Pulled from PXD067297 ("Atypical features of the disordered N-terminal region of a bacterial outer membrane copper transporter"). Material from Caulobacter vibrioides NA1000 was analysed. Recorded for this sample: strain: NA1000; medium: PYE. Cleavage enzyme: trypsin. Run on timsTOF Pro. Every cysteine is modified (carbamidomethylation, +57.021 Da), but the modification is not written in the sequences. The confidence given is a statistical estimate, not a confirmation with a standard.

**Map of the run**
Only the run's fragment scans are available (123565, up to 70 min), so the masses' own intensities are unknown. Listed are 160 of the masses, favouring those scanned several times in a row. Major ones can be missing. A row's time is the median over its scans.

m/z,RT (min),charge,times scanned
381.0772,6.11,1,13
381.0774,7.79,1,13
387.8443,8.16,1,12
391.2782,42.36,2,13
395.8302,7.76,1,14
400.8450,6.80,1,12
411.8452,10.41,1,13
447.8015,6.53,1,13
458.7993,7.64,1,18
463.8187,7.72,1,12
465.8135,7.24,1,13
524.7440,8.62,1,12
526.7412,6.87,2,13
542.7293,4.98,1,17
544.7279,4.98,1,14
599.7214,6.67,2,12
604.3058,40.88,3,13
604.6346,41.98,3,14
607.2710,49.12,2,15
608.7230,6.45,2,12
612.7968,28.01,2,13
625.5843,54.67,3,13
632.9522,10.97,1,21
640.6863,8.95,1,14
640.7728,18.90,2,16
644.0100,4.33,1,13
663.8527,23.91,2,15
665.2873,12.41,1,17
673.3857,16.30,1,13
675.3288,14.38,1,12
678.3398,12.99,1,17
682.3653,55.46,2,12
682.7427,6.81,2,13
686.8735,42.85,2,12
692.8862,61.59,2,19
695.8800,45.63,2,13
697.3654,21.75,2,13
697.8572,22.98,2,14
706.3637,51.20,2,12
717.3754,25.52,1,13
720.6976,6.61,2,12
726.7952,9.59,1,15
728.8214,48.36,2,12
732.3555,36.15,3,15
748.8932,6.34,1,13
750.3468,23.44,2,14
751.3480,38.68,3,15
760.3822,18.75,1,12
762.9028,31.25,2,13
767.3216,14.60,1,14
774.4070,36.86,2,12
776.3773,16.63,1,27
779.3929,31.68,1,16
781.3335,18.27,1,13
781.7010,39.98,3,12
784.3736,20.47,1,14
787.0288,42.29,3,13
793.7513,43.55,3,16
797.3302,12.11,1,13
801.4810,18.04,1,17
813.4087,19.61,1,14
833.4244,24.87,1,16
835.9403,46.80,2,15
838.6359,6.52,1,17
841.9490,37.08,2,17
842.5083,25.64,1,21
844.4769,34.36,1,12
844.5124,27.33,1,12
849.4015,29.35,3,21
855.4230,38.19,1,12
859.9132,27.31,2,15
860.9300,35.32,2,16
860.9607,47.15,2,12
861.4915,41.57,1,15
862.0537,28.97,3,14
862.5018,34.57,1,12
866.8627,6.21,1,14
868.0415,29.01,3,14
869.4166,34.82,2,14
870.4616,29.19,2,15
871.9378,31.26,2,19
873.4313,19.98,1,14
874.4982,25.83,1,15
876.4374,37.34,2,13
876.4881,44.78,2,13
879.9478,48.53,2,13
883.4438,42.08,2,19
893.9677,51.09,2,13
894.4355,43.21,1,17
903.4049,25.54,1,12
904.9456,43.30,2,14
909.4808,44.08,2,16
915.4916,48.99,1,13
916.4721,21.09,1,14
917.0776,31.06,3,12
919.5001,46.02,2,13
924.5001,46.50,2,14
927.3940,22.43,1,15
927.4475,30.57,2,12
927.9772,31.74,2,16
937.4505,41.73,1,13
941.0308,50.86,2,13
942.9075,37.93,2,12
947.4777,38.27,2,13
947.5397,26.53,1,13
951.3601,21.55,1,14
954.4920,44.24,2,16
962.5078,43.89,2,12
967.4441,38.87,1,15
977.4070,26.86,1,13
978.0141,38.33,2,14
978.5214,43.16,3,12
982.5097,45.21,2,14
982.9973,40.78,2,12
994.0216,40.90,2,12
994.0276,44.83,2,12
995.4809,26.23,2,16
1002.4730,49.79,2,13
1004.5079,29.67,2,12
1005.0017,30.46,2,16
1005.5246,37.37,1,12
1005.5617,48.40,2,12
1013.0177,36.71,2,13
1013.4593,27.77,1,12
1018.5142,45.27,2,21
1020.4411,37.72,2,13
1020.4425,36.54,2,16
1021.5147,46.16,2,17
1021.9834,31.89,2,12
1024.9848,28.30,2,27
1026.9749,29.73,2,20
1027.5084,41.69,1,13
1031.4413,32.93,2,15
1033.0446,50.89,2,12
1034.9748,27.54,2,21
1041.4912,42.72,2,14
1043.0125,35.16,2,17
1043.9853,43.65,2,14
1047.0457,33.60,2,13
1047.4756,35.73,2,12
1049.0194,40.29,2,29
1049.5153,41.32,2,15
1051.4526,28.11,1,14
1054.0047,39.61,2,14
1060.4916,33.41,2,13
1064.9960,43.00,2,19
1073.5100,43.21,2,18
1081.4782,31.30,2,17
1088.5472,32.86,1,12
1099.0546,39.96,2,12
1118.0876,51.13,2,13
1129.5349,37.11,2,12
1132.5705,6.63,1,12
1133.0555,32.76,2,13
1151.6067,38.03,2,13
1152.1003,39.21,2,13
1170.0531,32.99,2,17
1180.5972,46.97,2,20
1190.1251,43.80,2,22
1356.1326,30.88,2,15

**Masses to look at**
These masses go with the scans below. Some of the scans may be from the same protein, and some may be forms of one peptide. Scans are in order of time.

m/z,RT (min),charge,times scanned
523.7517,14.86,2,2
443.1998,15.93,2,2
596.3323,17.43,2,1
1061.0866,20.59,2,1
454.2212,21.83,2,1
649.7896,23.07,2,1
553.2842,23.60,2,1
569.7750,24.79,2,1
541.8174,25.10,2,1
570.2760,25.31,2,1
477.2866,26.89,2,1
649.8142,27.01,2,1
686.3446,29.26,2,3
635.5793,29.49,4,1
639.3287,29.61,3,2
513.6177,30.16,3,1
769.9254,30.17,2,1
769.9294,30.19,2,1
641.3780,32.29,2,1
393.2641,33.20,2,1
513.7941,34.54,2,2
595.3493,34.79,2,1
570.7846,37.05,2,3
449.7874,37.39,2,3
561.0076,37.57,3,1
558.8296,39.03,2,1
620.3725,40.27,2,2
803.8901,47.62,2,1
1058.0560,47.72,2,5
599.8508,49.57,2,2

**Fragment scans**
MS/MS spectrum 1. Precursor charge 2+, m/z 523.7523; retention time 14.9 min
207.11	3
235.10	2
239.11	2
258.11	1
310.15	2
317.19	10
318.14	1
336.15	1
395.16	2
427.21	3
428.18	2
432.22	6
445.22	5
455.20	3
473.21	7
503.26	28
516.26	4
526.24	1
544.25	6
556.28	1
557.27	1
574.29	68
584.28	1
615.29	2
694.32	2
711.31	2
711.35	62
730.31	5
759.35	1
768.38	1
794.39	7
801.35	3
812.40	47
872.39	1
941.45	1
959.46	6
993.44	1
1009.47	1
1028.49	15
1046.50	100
Shortlist: {"SFTHAADAAR": "99%"}
Interpreted peaks: 207.11: a2 | 235.10: b2 | 239.11: TH internal | 258.11: AAD internal | 310.15: THA internal | 317.19: y3 | 318.14: b3-H2O | 336.15: b3 | 395.16: HAAD internal | 432.22: y4 | 445.22: a4 | 455.20: b4-H2O | 473.21: b4 | 503.26: y5 | 516.26: a5 | 526.24: b5-H2O | 544.25: b5 | 556.28: y6-H2O | 557.27: y6-NH3 | 574.29: y6 | 615.29: b6 | 694.32: y7-NH3 | 711.35: y7 | 730.31: b7 | 794.39: y8-H2O | 801.35: b8 | 812.40: y8 | 872.39: b9 | 941.45: y9-H2O | 959.46: y9 | 1046.50: parent

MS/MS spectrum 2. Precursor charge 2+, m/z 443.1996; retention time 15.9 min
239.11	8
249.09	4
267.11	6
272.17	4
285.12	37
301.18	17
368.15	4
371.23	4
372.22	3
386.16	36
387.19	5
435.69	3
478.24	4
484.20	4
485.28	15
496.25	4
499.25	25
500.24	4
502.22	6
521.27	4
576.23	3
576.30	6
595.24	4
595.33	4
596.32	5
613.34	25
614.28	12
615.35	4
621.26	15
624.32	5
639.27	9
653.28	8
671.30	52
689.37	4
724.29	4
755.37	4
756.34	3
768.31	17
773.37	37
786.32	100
Shortlist: {"VDGDITHE": "99%"}
Interpreted peaks: 239.11: TH internal | 267.11: y2-H2O | 285.12: y2 | 368.15: y3-H2O | 386.16: y3 | 387.19: GDIT internal | 499.25: y4 | 500.24: b5 | 614.28: y5 | 653.28: y6-H2O | 671.30: y6 | 768.31: y7-H2O | 786.32: y7

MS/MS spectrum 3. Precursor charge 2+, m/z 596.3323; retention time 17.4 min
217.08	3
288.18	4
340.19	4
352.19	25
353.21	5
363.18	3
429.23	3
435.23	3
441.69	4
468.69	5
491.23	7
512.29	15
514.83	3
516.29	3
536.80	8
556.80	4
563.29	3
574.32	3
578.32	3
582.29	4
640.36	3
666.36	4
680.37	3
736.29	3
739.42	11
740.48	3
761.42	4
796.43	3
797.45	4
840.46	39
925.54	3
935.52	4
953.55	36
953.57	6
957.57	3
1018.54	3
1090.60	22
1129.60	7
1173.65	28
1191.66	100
Shortlist: {"THLTQVSHLR": "99%"}
Interpreted peaks: 352.19: b3 | 435.23: b4-H2O | 512.29: y4 | 536.80: y9-H2O(2+) | 563.29: b5-H2O | 680.37: b6 | 739.42: y6 | 840.46: y7 | 935.52: y8-H2O | 953.55: y8 | 1090.60: y9

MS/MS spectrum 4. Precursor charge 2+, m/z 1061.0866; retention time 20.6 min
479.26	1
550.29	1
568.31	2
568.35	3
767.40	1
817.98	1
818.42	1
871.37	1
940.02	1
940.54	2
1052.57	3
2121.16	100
Shortlist: {"AATPQVAQPQPQPAPAPARPK": "60%"}
Interpreted peaks: 550.29: b6-H2O | 568.31: b6 | 568.35: y5 | 767.40: b8 | 1052.57: parent-NH3(2+) | 2121.16: parent

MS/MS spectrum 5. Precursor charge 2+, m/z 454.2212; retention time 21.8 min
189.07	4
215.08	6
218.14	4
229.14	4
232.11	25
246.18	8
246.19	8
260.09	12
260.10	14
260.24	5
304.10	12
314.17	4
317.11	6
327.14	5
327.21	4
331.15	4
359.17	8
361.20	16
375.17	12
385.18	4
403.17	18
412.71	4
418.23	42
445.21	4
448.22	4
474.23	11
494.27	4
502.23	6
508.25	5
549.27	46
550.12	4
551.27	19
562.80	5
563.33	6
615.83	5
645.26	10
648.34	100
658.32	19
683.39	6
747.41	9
Shortlist: {"CVVMGDVK": "99%"}
Interpreted peaks: 189.07: MG internal | 232.11: a2 | 246.18: y2 | 260.10: b2 | 359.17: b3 | 361.20: y3 | 403.17: VMGD internal | 418.23: y4 | 445.21: parent-H2O(2+) | 549.27: y5 | 648.34: y6 | 747.41: y7

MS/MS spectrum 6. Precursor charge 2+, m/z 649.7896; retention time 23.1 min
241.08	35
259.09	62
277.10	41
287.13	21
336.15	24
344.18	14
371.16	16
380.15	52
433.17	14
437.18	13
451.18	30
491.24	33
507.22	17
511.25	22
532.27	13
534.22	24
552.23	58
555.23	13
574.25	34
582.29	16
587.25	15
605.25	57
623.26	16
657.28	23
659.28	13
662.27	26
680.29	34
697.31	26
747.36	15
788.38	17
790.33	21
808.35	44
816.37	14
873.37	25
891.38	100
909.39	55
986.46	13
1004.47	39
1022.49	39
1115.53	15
Shortlist: {"AYTDTAGQTLEE": "99%"}
Interpreted peaks: 259.09: y2-H2O | 277.10: y2 | 287.13: GQT internal | 336.15: b3 | 433.17: b4-H2O | 451.18: b4 | 491.24: y4 | 534.22: b5-H2O | 552.23: b5 | 605.25: b6-H2O | 623.26: b6 | 659.28: y6-NH3 | 662.27: b7-H2O | 680.29: b7 | 747.36: y7 | 790.33: b8-H2O | 808.35: b8 | 891.38: b9-H2O | 909.39: b9 | 1004.47: b10-H2O | 1022.49: b10

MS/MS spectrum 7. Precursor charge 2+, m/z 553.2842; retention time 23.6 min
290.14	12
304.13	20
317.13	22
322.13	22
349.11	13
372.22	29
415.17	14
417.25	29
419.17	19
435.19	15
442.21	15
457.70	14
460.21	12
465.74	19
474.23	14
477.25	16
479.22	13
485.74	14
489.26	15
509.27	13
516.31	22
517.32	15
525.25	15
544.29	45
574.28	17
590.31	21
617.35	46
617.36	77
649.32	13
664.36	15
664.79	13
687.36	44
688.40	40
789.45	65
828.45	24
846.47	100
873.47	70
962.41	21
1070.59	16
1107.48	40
Shortlist: {"AGMGTATVIER": "99%"}
Interpreted peaks: 317.13: b4 | 417.25: y3 | 489.26: y9(2+) | 516.31: y4 | 617.36: y5 | 688.40: y6 | 789.45: y7 | 828.45: y8-H2O | 846.47: y8

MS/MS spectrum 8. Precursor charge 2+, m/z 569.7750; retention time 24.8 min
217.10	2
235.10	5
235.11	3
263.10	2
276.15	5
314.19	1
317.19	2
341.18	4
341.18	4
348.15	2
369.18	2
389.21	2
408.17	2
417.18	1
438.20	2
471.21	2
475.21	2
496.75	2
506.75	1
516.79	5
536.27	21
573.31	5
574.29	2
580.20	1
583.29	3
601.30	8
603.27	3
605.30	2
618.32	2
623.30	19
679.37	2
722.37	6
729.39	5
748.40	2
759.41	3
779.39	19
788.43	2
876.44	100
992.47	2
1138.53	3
Shortlist: {"FDPGVSPYKE": "99%"}
Interpreted peaks: 235.10: a2 | 276.15: y2 | 348.15: SPY internal | 369.18: DPGV internal | 417.18: b4 | 536.27: y4 | 601.30: PGVSPY internal | 603.27: b6 | 623.30: y5 | 722.37: y6 | 779.39: y7 | 876.44: y8

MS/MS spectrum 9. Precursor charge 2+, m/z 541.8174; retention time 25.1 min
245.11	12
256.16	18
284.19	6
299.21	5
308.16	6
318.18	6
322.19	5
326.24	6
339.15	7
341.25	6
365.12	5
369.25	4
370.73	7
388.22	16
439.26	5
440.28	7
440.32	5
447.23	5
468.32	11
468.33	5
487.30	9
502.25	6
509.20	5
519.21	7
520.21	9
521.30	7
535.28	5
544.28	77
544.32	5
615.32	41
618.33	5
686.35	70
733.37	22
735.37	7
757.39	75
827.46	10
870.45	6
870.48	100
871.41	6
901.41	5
Shortlist: {"LVLAAAPSQGR": "99%"}
Interpreted peaks: 256.16: LAA internal | 308.16: y6(2+) | 440.32: a5 | 447.23: y4 | 468.32: b5 | 544.28: y5 | 615.32: y6 | 686.35: y7 | 757.39: y8 | 870.48: y9

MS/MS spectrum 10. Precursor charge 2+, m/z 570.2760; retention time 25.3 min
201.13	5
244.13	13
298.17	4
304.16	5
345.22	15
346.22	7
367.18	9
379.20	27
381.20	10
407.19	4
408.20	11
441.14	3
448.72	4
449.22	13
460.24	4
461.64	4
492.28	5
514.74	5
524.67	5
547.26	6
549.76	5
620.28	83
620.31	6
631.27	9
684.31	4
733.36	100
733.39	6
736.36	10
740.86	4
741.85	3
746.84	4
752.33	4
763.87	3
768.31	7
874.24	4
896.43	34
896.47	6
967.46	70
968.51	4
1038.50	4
Shortlist: {"TAAYICDGIR": "99%"}
Interpreted peaks: 244.13: b3 | 345.22: y3 | 367.18: y6(2+) | 379.20: a4 | 407.19: b4 | 448.72: y7(2+) | 460.24: y4 | 620.28: y5 | 733.36: y6 | 896.43: y7 | 967.46: y8 | 1038.50: y9

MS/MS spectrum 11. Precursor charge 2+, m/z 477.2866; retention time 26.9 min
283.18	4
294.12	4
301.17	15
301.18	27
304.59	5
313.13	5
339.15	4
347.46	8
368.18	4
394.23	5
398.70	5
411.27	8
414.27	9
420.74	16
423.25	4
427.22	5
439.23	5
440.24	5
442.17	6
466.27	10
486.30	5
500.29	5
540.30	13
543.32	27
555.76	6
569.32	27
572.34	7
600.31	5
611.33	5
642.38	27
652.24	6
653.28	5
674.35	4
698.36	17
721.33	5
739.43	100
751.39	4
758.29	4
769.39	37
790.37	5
Shortlist: {"ITPVEIPGK": "99%"}
Interpreted peaks: 283.18: y3-H2O | 414.27: y4 | 420.74: y8(2+) | 540.30: b5 | 543.32: y5 | 642.38: y6 | 739.43: y7

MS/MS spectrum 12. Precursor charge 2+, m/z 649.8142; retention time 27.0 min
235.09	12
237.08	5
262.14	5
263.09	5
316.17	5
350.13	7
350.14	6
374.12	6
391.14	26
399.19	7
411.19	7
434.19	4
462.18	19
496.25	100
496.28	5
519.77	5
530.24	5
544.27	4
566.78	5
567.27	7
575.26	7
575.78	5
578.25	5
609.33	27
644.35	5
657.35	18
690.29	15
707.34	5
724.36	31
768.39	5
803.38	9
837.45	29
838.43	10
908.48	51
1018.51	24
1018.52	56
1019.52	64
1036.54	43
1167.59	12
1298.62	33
Shortlist: {"MMQALDIPHDK": "99%"}
Interpreted peaks: 235.09: a2 | 262.14: y2 | 263.09: b2 | 350.14: PHD internal | 374.12: b3-NH3 | 391.14: b3 | 399.19: y3 | 434.19: a4 | 462.18: b4 | 496.25: y4 | 575.26: b5 | 575.78: y10-NH3(2+) | 609.33: y5 | 690.29: b6 | 707.34: y6-NH3 | 724.36: y6 | 803.38: b7 | 837.45: y7 | 908.48: y8 | 1018.52: y9-H2O | 1019.52: y9-NH3 | 1036.54: y9 | 1167.59: y10 | 1298.62: parent

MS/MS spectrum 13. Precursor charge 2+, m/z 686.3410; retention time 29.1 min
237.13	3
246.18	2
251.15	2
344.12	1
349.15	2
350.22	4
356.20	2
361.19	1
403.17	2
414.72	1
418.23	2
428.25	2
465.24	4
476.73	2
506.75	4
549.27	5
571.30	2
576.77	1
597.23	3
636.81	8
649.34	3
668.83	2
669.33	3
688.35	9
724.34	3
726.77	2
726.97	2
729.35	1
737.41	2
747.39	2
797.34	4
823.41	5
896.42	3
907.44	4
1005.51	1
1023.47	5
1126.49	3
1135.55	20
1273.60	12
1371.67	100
Relative to scan 5, this peptide measures about 464.24 Da heavier. Recurring here: scan 5's y2, y4 and y5. Shifted by that mass: that scan's b2 to 724.34 (b6 here), b3 to 823.41 (b7 here).
Shortlist: {"VHLDCVVMGDVK": "99%"}
Interpreted peaks: 246.18: y2 | 350.22: b3 | 418.23: y4 | 465.24: b4 | 549.27: y5 | 636.81: y11(2+) | 724.34: b6 | 823.41: b7 | 907.44: y8 | 1126.49: b10 | 1135.55: y10 | 1371.67: parent

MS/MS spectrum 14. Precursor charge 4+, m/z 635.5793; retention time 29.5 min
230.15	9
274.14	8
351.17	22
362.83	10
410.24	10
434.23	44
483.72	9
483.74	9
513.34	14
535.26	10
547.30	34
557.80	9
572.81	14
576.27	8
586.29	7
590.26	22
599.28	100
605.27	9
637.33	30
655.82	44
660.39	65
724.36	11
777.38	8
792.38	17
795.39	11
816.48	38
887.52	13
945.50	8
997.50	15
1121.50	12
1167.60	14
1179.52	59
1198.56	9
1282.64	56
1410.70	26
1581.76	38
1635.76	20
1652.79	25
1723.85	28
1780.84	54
Shortlist: {"VNHVHHAGNSSGIVDGAAGVLIGTKE": "99%"}
Interpreted peaks: 351.17: b3 | 434.23: y4 | 483.74: b9(2+) | 547.30: y5 | 599.28: b12(2+) | 655.82: b13(2+) | 660.39: y6 | 724.36: b6 | 777.38: b7-H2O | 795.39: b7 | 816.48: y8 | 887.52: y9 | 1179.52: b12-H2O | 1581.76: b16 | 1635.76: b17-NH3 | 1652.79: b17 | 1723.85: b18 | 1780.84: b19

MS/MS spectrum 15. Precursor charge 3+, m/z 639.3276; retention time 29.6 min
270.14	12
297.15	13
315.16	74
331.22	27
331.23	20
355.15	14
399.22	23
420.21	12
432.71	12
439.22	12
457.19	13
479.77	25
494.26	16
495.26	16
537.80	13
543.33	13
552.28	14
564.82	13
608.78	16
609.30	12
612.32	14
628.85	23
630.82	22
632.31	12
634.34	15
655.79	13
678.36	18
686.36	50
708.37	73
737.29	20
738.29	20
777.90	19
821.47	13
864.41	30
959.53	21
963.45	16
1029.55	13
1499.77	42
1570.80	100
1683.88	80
Shortlist: {"TMLAQDGAVAHLPAHLDR": "99%"}
Interpreted peaks: 479.77: y8(2+) | 564.82: y10(2+) | 628.85: y12(2+) | 686.36: y13(2+) | 708.37: y6 | 821.47: y7 | 1029.55: y9 | 1499.77: y14 | 1570.80: y15 | 1683.88: y16

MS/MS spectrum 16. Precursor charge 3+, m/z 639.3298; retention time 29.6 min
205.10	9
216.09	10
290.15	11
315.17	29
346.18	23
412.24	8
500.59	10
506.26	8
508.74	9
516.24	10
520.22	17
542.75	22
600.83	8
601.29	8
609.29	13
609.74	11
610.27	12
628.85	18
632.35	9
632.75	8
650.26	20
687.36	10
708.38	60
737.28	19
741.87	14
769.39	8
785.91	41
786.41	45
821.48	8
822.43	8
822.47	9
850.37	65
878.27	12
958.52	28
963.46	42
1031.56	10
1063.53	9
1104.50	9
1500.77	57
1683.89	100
Same precursor as scan 15 and at about the same time. Recurring here: that scan's y6, y7, y12(2+) and y16.
Shortlist: {"TMLAQDGAVAHLPAHLDR": "90%"}
Interpreted peaks: 290.15: y2 | 346.18: b3 | 628.85: y12(2+) | 708.38: y6 | 741.87: y14-NH3(2+) | 785.91: y15(2+) | 786.41: y15(2+) 13C | 821.48: y7 | 958.52: y8 | 1683.89: y16

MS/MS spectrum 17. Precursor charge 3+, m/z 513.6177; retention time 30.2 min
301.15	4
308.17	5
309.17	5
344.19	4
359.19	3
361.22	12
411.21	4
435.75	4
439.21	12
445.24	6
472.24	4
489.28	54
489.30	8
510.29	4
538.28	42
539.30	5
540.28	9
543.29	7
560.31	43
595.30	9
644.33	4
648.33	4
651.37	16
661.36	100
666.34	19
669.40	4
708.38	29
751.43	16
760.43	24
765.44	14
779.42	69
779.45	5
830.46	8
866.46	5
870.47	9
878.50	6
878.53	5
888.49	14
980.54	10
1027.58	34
Shortlist: {"IHGMVIGAVTAQSVR": "99%"}
Interpreted peaks: 308.17: b3 | 344.19: y3-NH3 | 361.22: y3 | 435.75: y9-H2O(2+) | 439.21: b4 | 472.24: y4-NH3 | 489.28: y4 | 510.29: a5 | 538.28: b5 | 543.29: y5-NH3 | 560.31: y5 | 644.33: y6-NH3 | 651.37: b6 | 661.36: y6 | 708.38: b7 | 751.43: a8 | 760.43: y7 | 779.42: b8 | 870.47: y9-H2O | 878.50: b9 | 888.49: y9

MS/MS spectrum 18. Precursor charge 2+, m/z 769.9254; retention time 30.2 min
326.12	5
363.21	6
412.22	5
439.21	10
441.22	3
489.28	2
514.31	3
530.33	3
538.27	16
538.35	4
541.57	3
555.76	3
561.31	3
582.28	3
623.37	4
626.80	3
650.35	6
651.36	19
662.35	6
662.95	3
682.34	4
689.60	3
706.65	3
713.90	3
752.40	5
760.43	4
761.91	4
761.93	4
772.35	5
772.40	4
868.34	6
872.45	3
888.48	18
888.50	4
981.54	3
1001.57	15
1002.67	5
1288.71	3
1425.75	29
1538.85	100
Same neutral mass as scan 17, in a different charge state and at about the same time. Recurring here: that scan's b4, b5, b6, y4, y7 and y9.
Shortlist: {"IHGMVIGAVTAQSVR": "99%"}
Interpreted peaks: 439.21: b4 | 489.28: y4 | 538.27: b5 | 651.36: b6 | 760.43: y7 | 888.48: y9 | 1001.57: y10 | 1288.71: y13 | 1425.75: y14 | 1538.85: parent

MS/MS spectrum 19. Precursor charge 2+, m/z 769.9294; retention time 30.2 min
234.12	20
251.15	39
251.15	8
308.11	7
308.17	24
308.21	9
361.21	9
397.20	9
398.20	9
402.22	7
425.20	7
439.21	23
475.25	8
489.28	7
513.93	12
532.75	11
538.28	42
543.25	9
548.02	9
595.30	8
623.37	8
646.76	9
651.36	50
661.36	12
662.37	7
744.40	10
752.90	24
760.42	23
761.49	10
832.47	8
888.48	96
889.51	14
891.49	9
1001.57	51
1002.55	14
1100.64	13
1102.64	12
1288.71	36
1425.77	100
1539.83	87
The same precursor as scan 18 and at about the same time. The peaks in common include that scan's b5, b6, y4, y7, y9, y10, y13 and y14.
Shortlist: {"IHGMVIGAVTAQSVR": "99%"}
Interpreted peaks: 251.15: b2 | 308.17: b3 | 361.21: y3 | 439.21: b4 | 489.28: y4 | 538.28: b5 | 623.37: a6 | 651.36: b6 | 661.36: y6 | 760.42: y7 | 888.48: y9 | 1001.57: y10 | 1100.64: y11 | 1288.71: y13 | 1425.77: y14

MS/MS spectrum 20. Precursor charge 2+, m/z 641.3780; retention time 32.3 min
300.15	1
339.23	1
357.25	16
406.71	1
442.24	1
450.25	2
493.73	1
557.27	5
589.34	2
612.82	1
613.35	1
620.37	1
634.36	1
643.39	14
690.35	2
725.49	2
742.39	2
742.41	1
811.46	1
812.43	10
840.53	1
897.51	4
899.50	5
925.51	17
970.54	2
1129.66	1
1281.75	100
Shortlist: {"VRADDLAAIPLK": "90%"}
Interpreted peaks: 357.25: y3 | 406.71: b8(2+) | 442.24: b4 | 557.27: b5 | 725.49: y7 | 812.43: b8 | 840.53: y8 | 897.51: a9 | 925.51: b9 | 1281.75: parent

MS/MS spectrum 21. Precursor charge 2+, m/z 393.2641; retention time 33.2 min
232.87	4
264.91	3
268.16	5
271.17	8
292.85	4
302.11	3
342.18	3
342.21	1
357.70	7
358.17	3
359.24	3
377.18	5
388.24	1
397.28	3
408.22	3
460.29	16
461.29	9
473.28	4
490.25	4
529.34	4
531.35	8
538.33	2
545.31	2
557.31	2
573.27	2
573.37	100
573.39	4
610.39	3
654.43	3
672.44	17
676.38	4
Shortlist: {"LVLTALR": "99%"}
Interpreted peaks: 271.17: y2-NH3 | 342.21: y3-NH3 | 359.24: y3 | 460.29: y4 | 573.37: y5 | 654.43: y6-H2O | 672.44: y6

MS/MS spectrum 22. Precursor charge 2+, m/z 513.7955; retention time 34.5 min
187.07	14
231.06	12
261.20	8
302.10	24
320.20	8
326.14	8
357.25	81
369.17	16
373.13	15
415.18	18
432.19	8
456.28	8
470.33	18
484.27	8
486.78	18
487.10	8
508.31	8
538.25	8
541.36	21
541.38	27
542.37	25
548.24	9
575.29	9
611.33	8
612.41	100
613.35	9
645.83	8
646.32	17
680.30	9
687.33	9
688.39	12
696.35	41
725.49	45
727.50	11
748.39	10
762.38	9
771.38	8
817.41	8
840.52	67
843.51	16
Relative to scan 20, this peptide measures about 255.17 Da lighter. Shared peaks include that scan's y3, y7 and y8. Moved by the same mass: scan 20's b4 to 187.07 (b2 here).
Shortlist: {"ADDLAAIPLK": "99%"}
Interpreted peaks: 187.07: b2 | 302.10: b3 | 357.25: y3 | 415.18: b4 | 470.33: y4 | 541.38: y5 | 612.41: y6 | 725.49: y7 | 840.52: y8

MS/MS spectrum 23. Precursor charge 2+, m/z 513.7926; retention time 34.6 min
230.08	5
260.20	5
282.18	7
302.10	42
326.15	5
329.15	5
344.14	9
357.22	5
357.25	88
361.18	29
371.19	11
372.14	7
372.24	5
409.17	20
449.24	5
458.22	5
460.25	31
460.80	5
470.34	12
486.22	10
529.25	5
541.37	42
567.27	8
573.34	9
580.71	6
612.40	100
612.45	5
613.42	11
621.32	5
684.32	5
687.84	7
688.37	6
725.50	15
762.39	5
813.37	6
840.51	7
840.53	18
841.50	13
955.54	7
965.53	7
The same precursor as scan 22 and at about the same time. Recurring here: scan 22's b3, y3, y4, y5, y6, y7 and y8.
Shortlist: {"ADDLAAIPLK": "99%"}
Interpreted peaks: 260.20: y2 | 302.10: b3 | 344.14: DDL internal | 357.25: y3 | 371.19: DLAA internal | 458.22: a5 | 470.34: y4 | 486.22: b5 | 541.37: y5 | 612.40: y6 | 725.50: y7 | 840.51: y8 | 955.54: y9

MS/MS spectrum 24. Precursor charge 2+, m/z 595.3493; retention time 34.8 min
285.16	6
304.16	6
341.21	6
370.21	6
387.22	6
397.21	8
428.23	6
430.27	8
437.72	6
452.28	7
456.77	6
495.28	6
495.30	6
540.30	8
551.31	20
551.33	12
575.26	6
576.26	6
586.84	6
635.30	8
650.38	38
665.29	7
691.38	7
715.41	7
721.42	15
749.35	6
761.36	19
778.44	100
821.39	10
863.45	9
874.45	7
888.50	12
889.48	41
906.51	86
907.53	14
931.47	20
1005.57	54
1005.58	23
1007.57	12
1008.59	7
Shortlist: {"ALVQGAVGFVTK": "99%"}
Interpreted peaks: 285.16: VQG internal | 304.16: VGF internal | 650.38: y6 | 721.42: y7 | 778.44: y8 | 888.50: y9-H2O | 889.48: y9-NH3 | 906.51: y9 | 1005.57: y10

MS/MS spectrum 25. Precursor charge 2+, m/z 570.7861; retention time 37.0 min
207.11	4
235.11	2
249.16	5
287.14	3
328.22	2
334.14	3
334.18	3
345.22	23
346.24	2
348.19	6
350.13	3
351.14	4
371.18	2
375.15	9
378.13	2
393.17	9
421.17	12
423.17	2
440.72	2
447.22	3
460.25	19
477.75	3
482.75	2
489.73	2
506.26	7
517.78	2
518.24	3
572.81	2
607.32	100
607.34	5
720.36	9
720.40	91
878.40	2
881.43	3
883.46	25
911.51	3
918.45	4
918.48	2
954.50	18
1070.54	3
Shortlist: {"ADAYIFDAVR": "99%"}
Interpreted peaks: 207.11: AY-CO internal | 235.11: AY internal | 334.14: FDA internal | 345.22: y3 | 348.19: AYI internal | 350.13: DAY internal | 393.17: a4 | 421.17: b4 | 447.22: IFDA internal | 460.25: y4 | 477.75: y8(2+) | 607.32: y5 | 720.40: y6 | 883.46: y7 | 954.50: y8

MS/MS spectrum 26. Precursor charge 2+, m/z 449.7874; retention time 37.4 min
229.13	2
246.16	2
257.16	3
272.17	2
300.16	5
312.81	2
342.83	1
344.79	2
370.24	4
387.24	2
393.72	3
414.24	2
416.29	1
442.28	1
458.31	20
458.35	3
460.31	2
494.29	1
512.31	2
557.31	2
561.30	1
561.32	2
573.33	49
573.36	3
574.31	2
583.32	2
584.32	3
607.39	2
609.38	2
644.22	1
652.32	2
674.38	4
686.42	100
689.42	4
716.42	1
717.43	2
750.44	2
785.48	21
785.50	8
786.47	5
Shortlist: {"IVIDALVR": "99%"}
Interpreted peaks: 257.16: y2-NH3 | 300.16: IDA internal | 370.24: y3-NH3 | 458.31: y4 | 494.29: b5-H2O | 512.31: b5 | 573.33: y5 | 686.42: y6 | 785.48: y7

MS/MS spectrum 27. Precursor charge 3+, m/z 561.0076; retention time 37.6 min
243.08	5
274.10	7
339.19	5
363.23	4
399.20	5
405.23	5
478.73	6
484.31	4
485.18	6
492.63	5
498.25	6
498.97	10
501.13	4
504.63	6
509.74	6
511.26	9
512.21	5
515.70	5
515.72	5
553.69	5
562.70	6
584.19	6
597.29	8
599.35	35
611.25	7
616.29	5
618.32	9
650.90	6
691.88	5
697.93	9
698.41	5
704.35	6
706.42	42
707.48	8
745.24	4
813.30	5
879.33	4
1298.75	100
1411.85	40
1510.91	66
Shortlist: {"AVVLTNSLIGVRPVSR": "45%"}
Interpreted peaks: 484.31: b5 | 599.35: y11(2+) | 706.42: y13(2+) | 1298.75: y12 | 1411.85: y13 | 1510.91: y14

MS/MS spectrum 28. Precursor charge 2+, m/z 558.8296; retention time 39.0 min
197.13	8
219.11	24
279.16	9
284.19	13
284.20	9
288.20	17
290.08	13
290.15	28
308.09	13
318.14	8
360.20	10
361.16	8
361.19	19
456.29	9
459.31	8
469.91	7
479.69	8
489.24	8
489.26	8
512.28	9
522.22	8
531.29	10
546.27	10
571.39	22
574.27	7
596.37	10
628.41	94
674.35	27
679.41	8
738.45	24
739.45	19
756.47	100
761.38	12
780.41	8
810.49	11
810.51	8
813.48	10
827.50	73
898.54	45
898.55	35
Shortlist: {"AFAAQGLAVLR": "99%"}
Interpreted peaks: 219.11: b2 | 284.20: LAV internal | 288.20: y2 | 290.15: b3 | 361.19: b4 | 489.24: b5 | 546.27: b6 | 571.39: y5 | 628.41: y6 | 739.45: y7-NH3 | 756.47: y7 | 827.50: y8 | 898.55: y9

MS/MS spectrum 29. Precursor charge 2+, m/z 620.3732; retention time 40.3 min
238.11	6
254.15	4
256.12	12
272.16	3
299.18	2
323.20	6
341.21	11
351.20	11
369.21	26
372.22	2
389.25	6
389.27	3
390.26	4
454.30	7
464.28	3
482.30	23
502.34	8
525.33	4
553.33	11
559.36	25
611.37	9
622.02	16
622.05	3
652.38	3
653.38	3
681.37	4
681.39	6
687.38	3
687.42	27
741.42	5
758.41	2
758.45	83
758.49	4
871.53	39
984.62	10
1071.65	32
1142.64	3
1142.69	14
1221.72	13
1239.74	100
Shortlist: {"PASLIAQGLTIR": "99%"}
Interpreted peaks: 238.11: b3-H2O | 254.15: ASL-H2O internal | 256.12: b3 | 272.16: ASL internal | 351.20: b4-H2O | 369.21: b4 | 372.22: y3-NH3 | 389.25: y3 | 454.30: a5 | 464.28: b5-H2O | 482.30: b5 | 502.34: y4 | 553.33: b6 | 559.36: y5 | 611.37: parent-H2O(2+) | 681.39: b7 | 687.42: y6 | 741.42: y7-NH3 | 758.45: y7 | 871.53: y8 | 984.62: y9 | 1071.65: y10 | 1142.69: y11 | 1239.74: parent

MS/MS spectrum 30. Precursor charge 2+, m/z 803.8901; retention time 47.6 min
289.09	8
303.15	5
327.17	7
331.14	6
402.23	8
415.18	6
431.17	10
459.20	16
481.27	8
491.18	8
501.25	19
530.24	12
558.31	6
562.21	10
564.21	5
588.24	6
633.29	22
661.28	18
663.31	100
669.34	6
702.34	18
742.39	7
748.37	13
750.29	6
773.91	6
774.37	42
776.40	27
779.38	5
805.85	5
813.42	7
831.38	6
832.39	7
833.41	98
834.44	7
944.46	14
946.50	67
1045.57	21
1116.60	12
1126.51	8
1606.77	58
Shortlist: {"MAAGCAVLGLPFDRE": "99%"}
Interpreted peaks: 289.09: AGC internal | 303.15: a4 | 331.14: b4 | 491.18: b5 | 562.21: b6 | 633.29: a7 | 661.28: b7 | 663.31: y5 | 774.37: b8 | 776.40: y6 | 831.38: b9 | 833.41: y7 | 944.46: b10 | 946.50: y8 | 1045.57: y9 | 1116.60: y10 | 1606.77: parent

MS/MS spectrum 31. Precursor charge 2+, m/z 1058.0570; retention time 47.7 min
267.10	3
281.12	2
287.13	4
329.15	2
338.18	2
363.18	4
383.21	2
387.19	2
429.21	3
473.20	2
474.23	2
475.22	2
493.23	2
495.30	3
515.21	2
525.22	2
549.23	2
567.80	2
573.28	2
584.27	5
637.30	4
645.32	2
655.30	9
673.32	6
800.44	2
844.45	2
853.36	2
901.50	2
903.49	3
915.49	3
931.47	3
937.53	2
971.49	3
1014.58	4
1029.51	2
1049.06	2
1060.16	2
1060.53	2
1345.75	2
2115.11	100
Shortlist: {"GAASIGSEPSIMLTGPALVSEK": "90%"}
Interpreted peaks: 287.13: b4 | 363.18: y3 | 645.32: a8 | 655.30: b8-H2O | 673.32: b8 | 800.44: y8 | 901.50: y9 | 1014.58: y10 | 1049.06: parent-H2O(2+) | 1345.75: y13

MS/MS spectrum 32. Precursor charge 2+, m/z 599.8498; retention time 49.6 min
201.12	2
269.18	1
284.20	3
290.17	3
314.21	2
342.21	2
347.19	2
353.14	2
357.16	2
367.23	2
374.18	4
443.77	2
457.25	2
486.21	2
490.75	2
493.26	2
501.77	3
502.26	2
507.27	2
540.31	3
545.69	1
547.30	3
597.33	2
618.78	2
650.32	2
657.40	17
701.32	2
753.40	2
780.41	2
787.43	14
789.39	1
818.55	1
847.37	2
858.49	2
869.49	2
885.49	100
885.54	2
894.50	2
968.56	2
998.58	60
Shortlist: {"SILPMQQLLR": "85%"}
Interpreted peaks: 201.12: b2 | 314.21: b3 | 357.16: PMQ internal | 657.40: y5 | 780.41: b7-H2O | 885.49: y7 | 998.58: y8

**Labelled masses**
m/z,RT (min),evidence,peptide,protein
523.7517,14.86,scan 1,SFTHAADAAR,DUF883 domain-containing protein (A0A0H3CC69)
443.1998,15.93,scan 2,VDGDITHE,bacB
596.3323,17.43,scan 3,THLTQVSHLR,DUF2125 domain-containing protein (A0A0H3CBR5)
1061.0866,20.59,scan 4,AATPQVAQPQPQPAPAPARPK (uncertain),"bacB, if the peptide is right"
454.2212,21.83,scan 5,CVVMGDVK,bacB
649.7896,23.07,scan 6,AYTDTAGQTLEE,DUF883 domain-containing protein (A0A0H3CC69)
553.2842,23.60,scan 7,AGMGTATVIER,3-ketoacyl-CoA thiolase (A0A0H3C565)
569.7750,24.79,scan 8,FDPGVSPYKE,Signal peptidase I (A0A0H3C8K1)
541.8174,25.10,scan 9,LVLAAAPSQGR,Probable branched-chain-amino-acid aminotransferase (A0A0H3CDT0)
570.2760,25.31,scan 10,TAAYICDGIR,3-oxoadipyl-CoA thiolase (A0A0H3C9X2)
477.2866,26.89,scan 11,ITPVEIPGK,3-oxoadipyl-CoA thiolase (A0A0H3C9X2)
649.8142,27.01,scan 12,MMQALDIPHDK,3-ketoacyl-CoA thiolase (A0A0H3C565)
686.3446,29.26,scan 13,VHLDCVVMGDVK,bacB
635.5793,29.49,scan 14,VNHVHHAGNSSGIVDGAAGVLIGTKE,3-ketoacyl-CoA thiolase (A0A0H3C565)
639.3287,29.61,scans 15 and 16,TMLAQDGAVAHLPAHLDR,Probable branched-chain-amino-acid aminotransferase (A0A0H3CDT0)
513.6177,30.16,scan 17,IHGMVIGAVTAQSVR,bacB
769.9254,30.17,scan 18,IHGMVIGAVTAQSVR,bacB
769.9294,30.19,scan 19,IHGMVIGAVTAQSVR,bacB
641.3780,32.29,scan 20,VRADDLAAIPLK,3-oxoadipyl-CoA thiolase (A0A0H3C9X2)
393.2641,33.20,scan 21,LVLTALR,3-oxoadipyl-CoA thiolase (A0A0H3C9X2)
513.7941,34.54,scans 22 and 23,ADDLAAIPLK,3-oxoadipyl-CoA thiolase (A0A0H3C9X2)
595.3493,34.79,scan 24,ALVQGAVGFVTK,rpmA
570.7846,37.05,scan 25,ADAYIFDAVR,3-ketoacyl-CoA thiolase (A0A0H3C565)
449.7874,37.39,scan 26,IVIDALVR,spmX
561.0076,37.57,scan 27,AVVLTNSLIGVRPVSR (only a guess),"Probable branched-chain-amino-acid aminotransferase (A0A0H3CDT0), if the peptide is right"
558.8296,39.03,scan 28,AFAAQGLAVLR,3-oxoadipyl-CoA thiolase (A0A0H3C9X2)
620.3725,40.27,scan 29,PASLIAQGLTIR,bacB
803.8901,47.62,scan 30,MAAGCAVLGLPFDRE,Probable branched-chain-amino-acid aminotransferase (A0A0H3CDT0)
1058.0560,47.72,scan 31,GAASIGSEPSIMLTGPALVSEK,3-ketoacyl-CoA thiolase (A0A0H3C565)
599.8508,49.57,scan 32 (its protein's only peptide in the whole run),SILPMQQLLR,FliN family protein (A0A0H3CBL7) (rests on one peptide)

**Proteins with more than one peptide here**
- Scans 1 and 6: 2 peptides of DUF883 domain-containing protein (CCNA_03674, A0A0H3CC69). These scans cover residues 28-37 and 64-75 of its 114 residues.
- Scans 2, 5, 13, 17, 18, 19 and 29: 5 peptides of Bactofilin B BacB (bacB, A0A0H3CDZ6). These scans cover residues 43-54, 63-74, 97-111 and 118-125 of its 180 residues. Scan 4 may belong here too.
- Scans 7, 12, 14, 25 and 31: 5 peptides of 3-ketoacyl-CoA thiolase (CCNA_00075, A0A0H3C565). These scans cover residues 2-11, 246-271, 286-307, 335-345 and 390-400 of its 401 residues.
- Scans 9, 15, 16 and 30: 3 peptides of Probable branched-chain-amino-acid aminotransferase (CCNA_03047, A0A0H3CDT0). These scans cover residues 23-55 and 60-70 of its 251 residues. Scan 27 may belong here too.
- Scans 10, 11, 20, 21, 22, 23 and 28: 6 peptides of 3-oxoadipyl-CoA thiolase (CCNA_02490, A0A0H3C9X2). These scans cover residues 2-11, 24-35, 205-213, 323-333 and 364-370 of its 399 residues.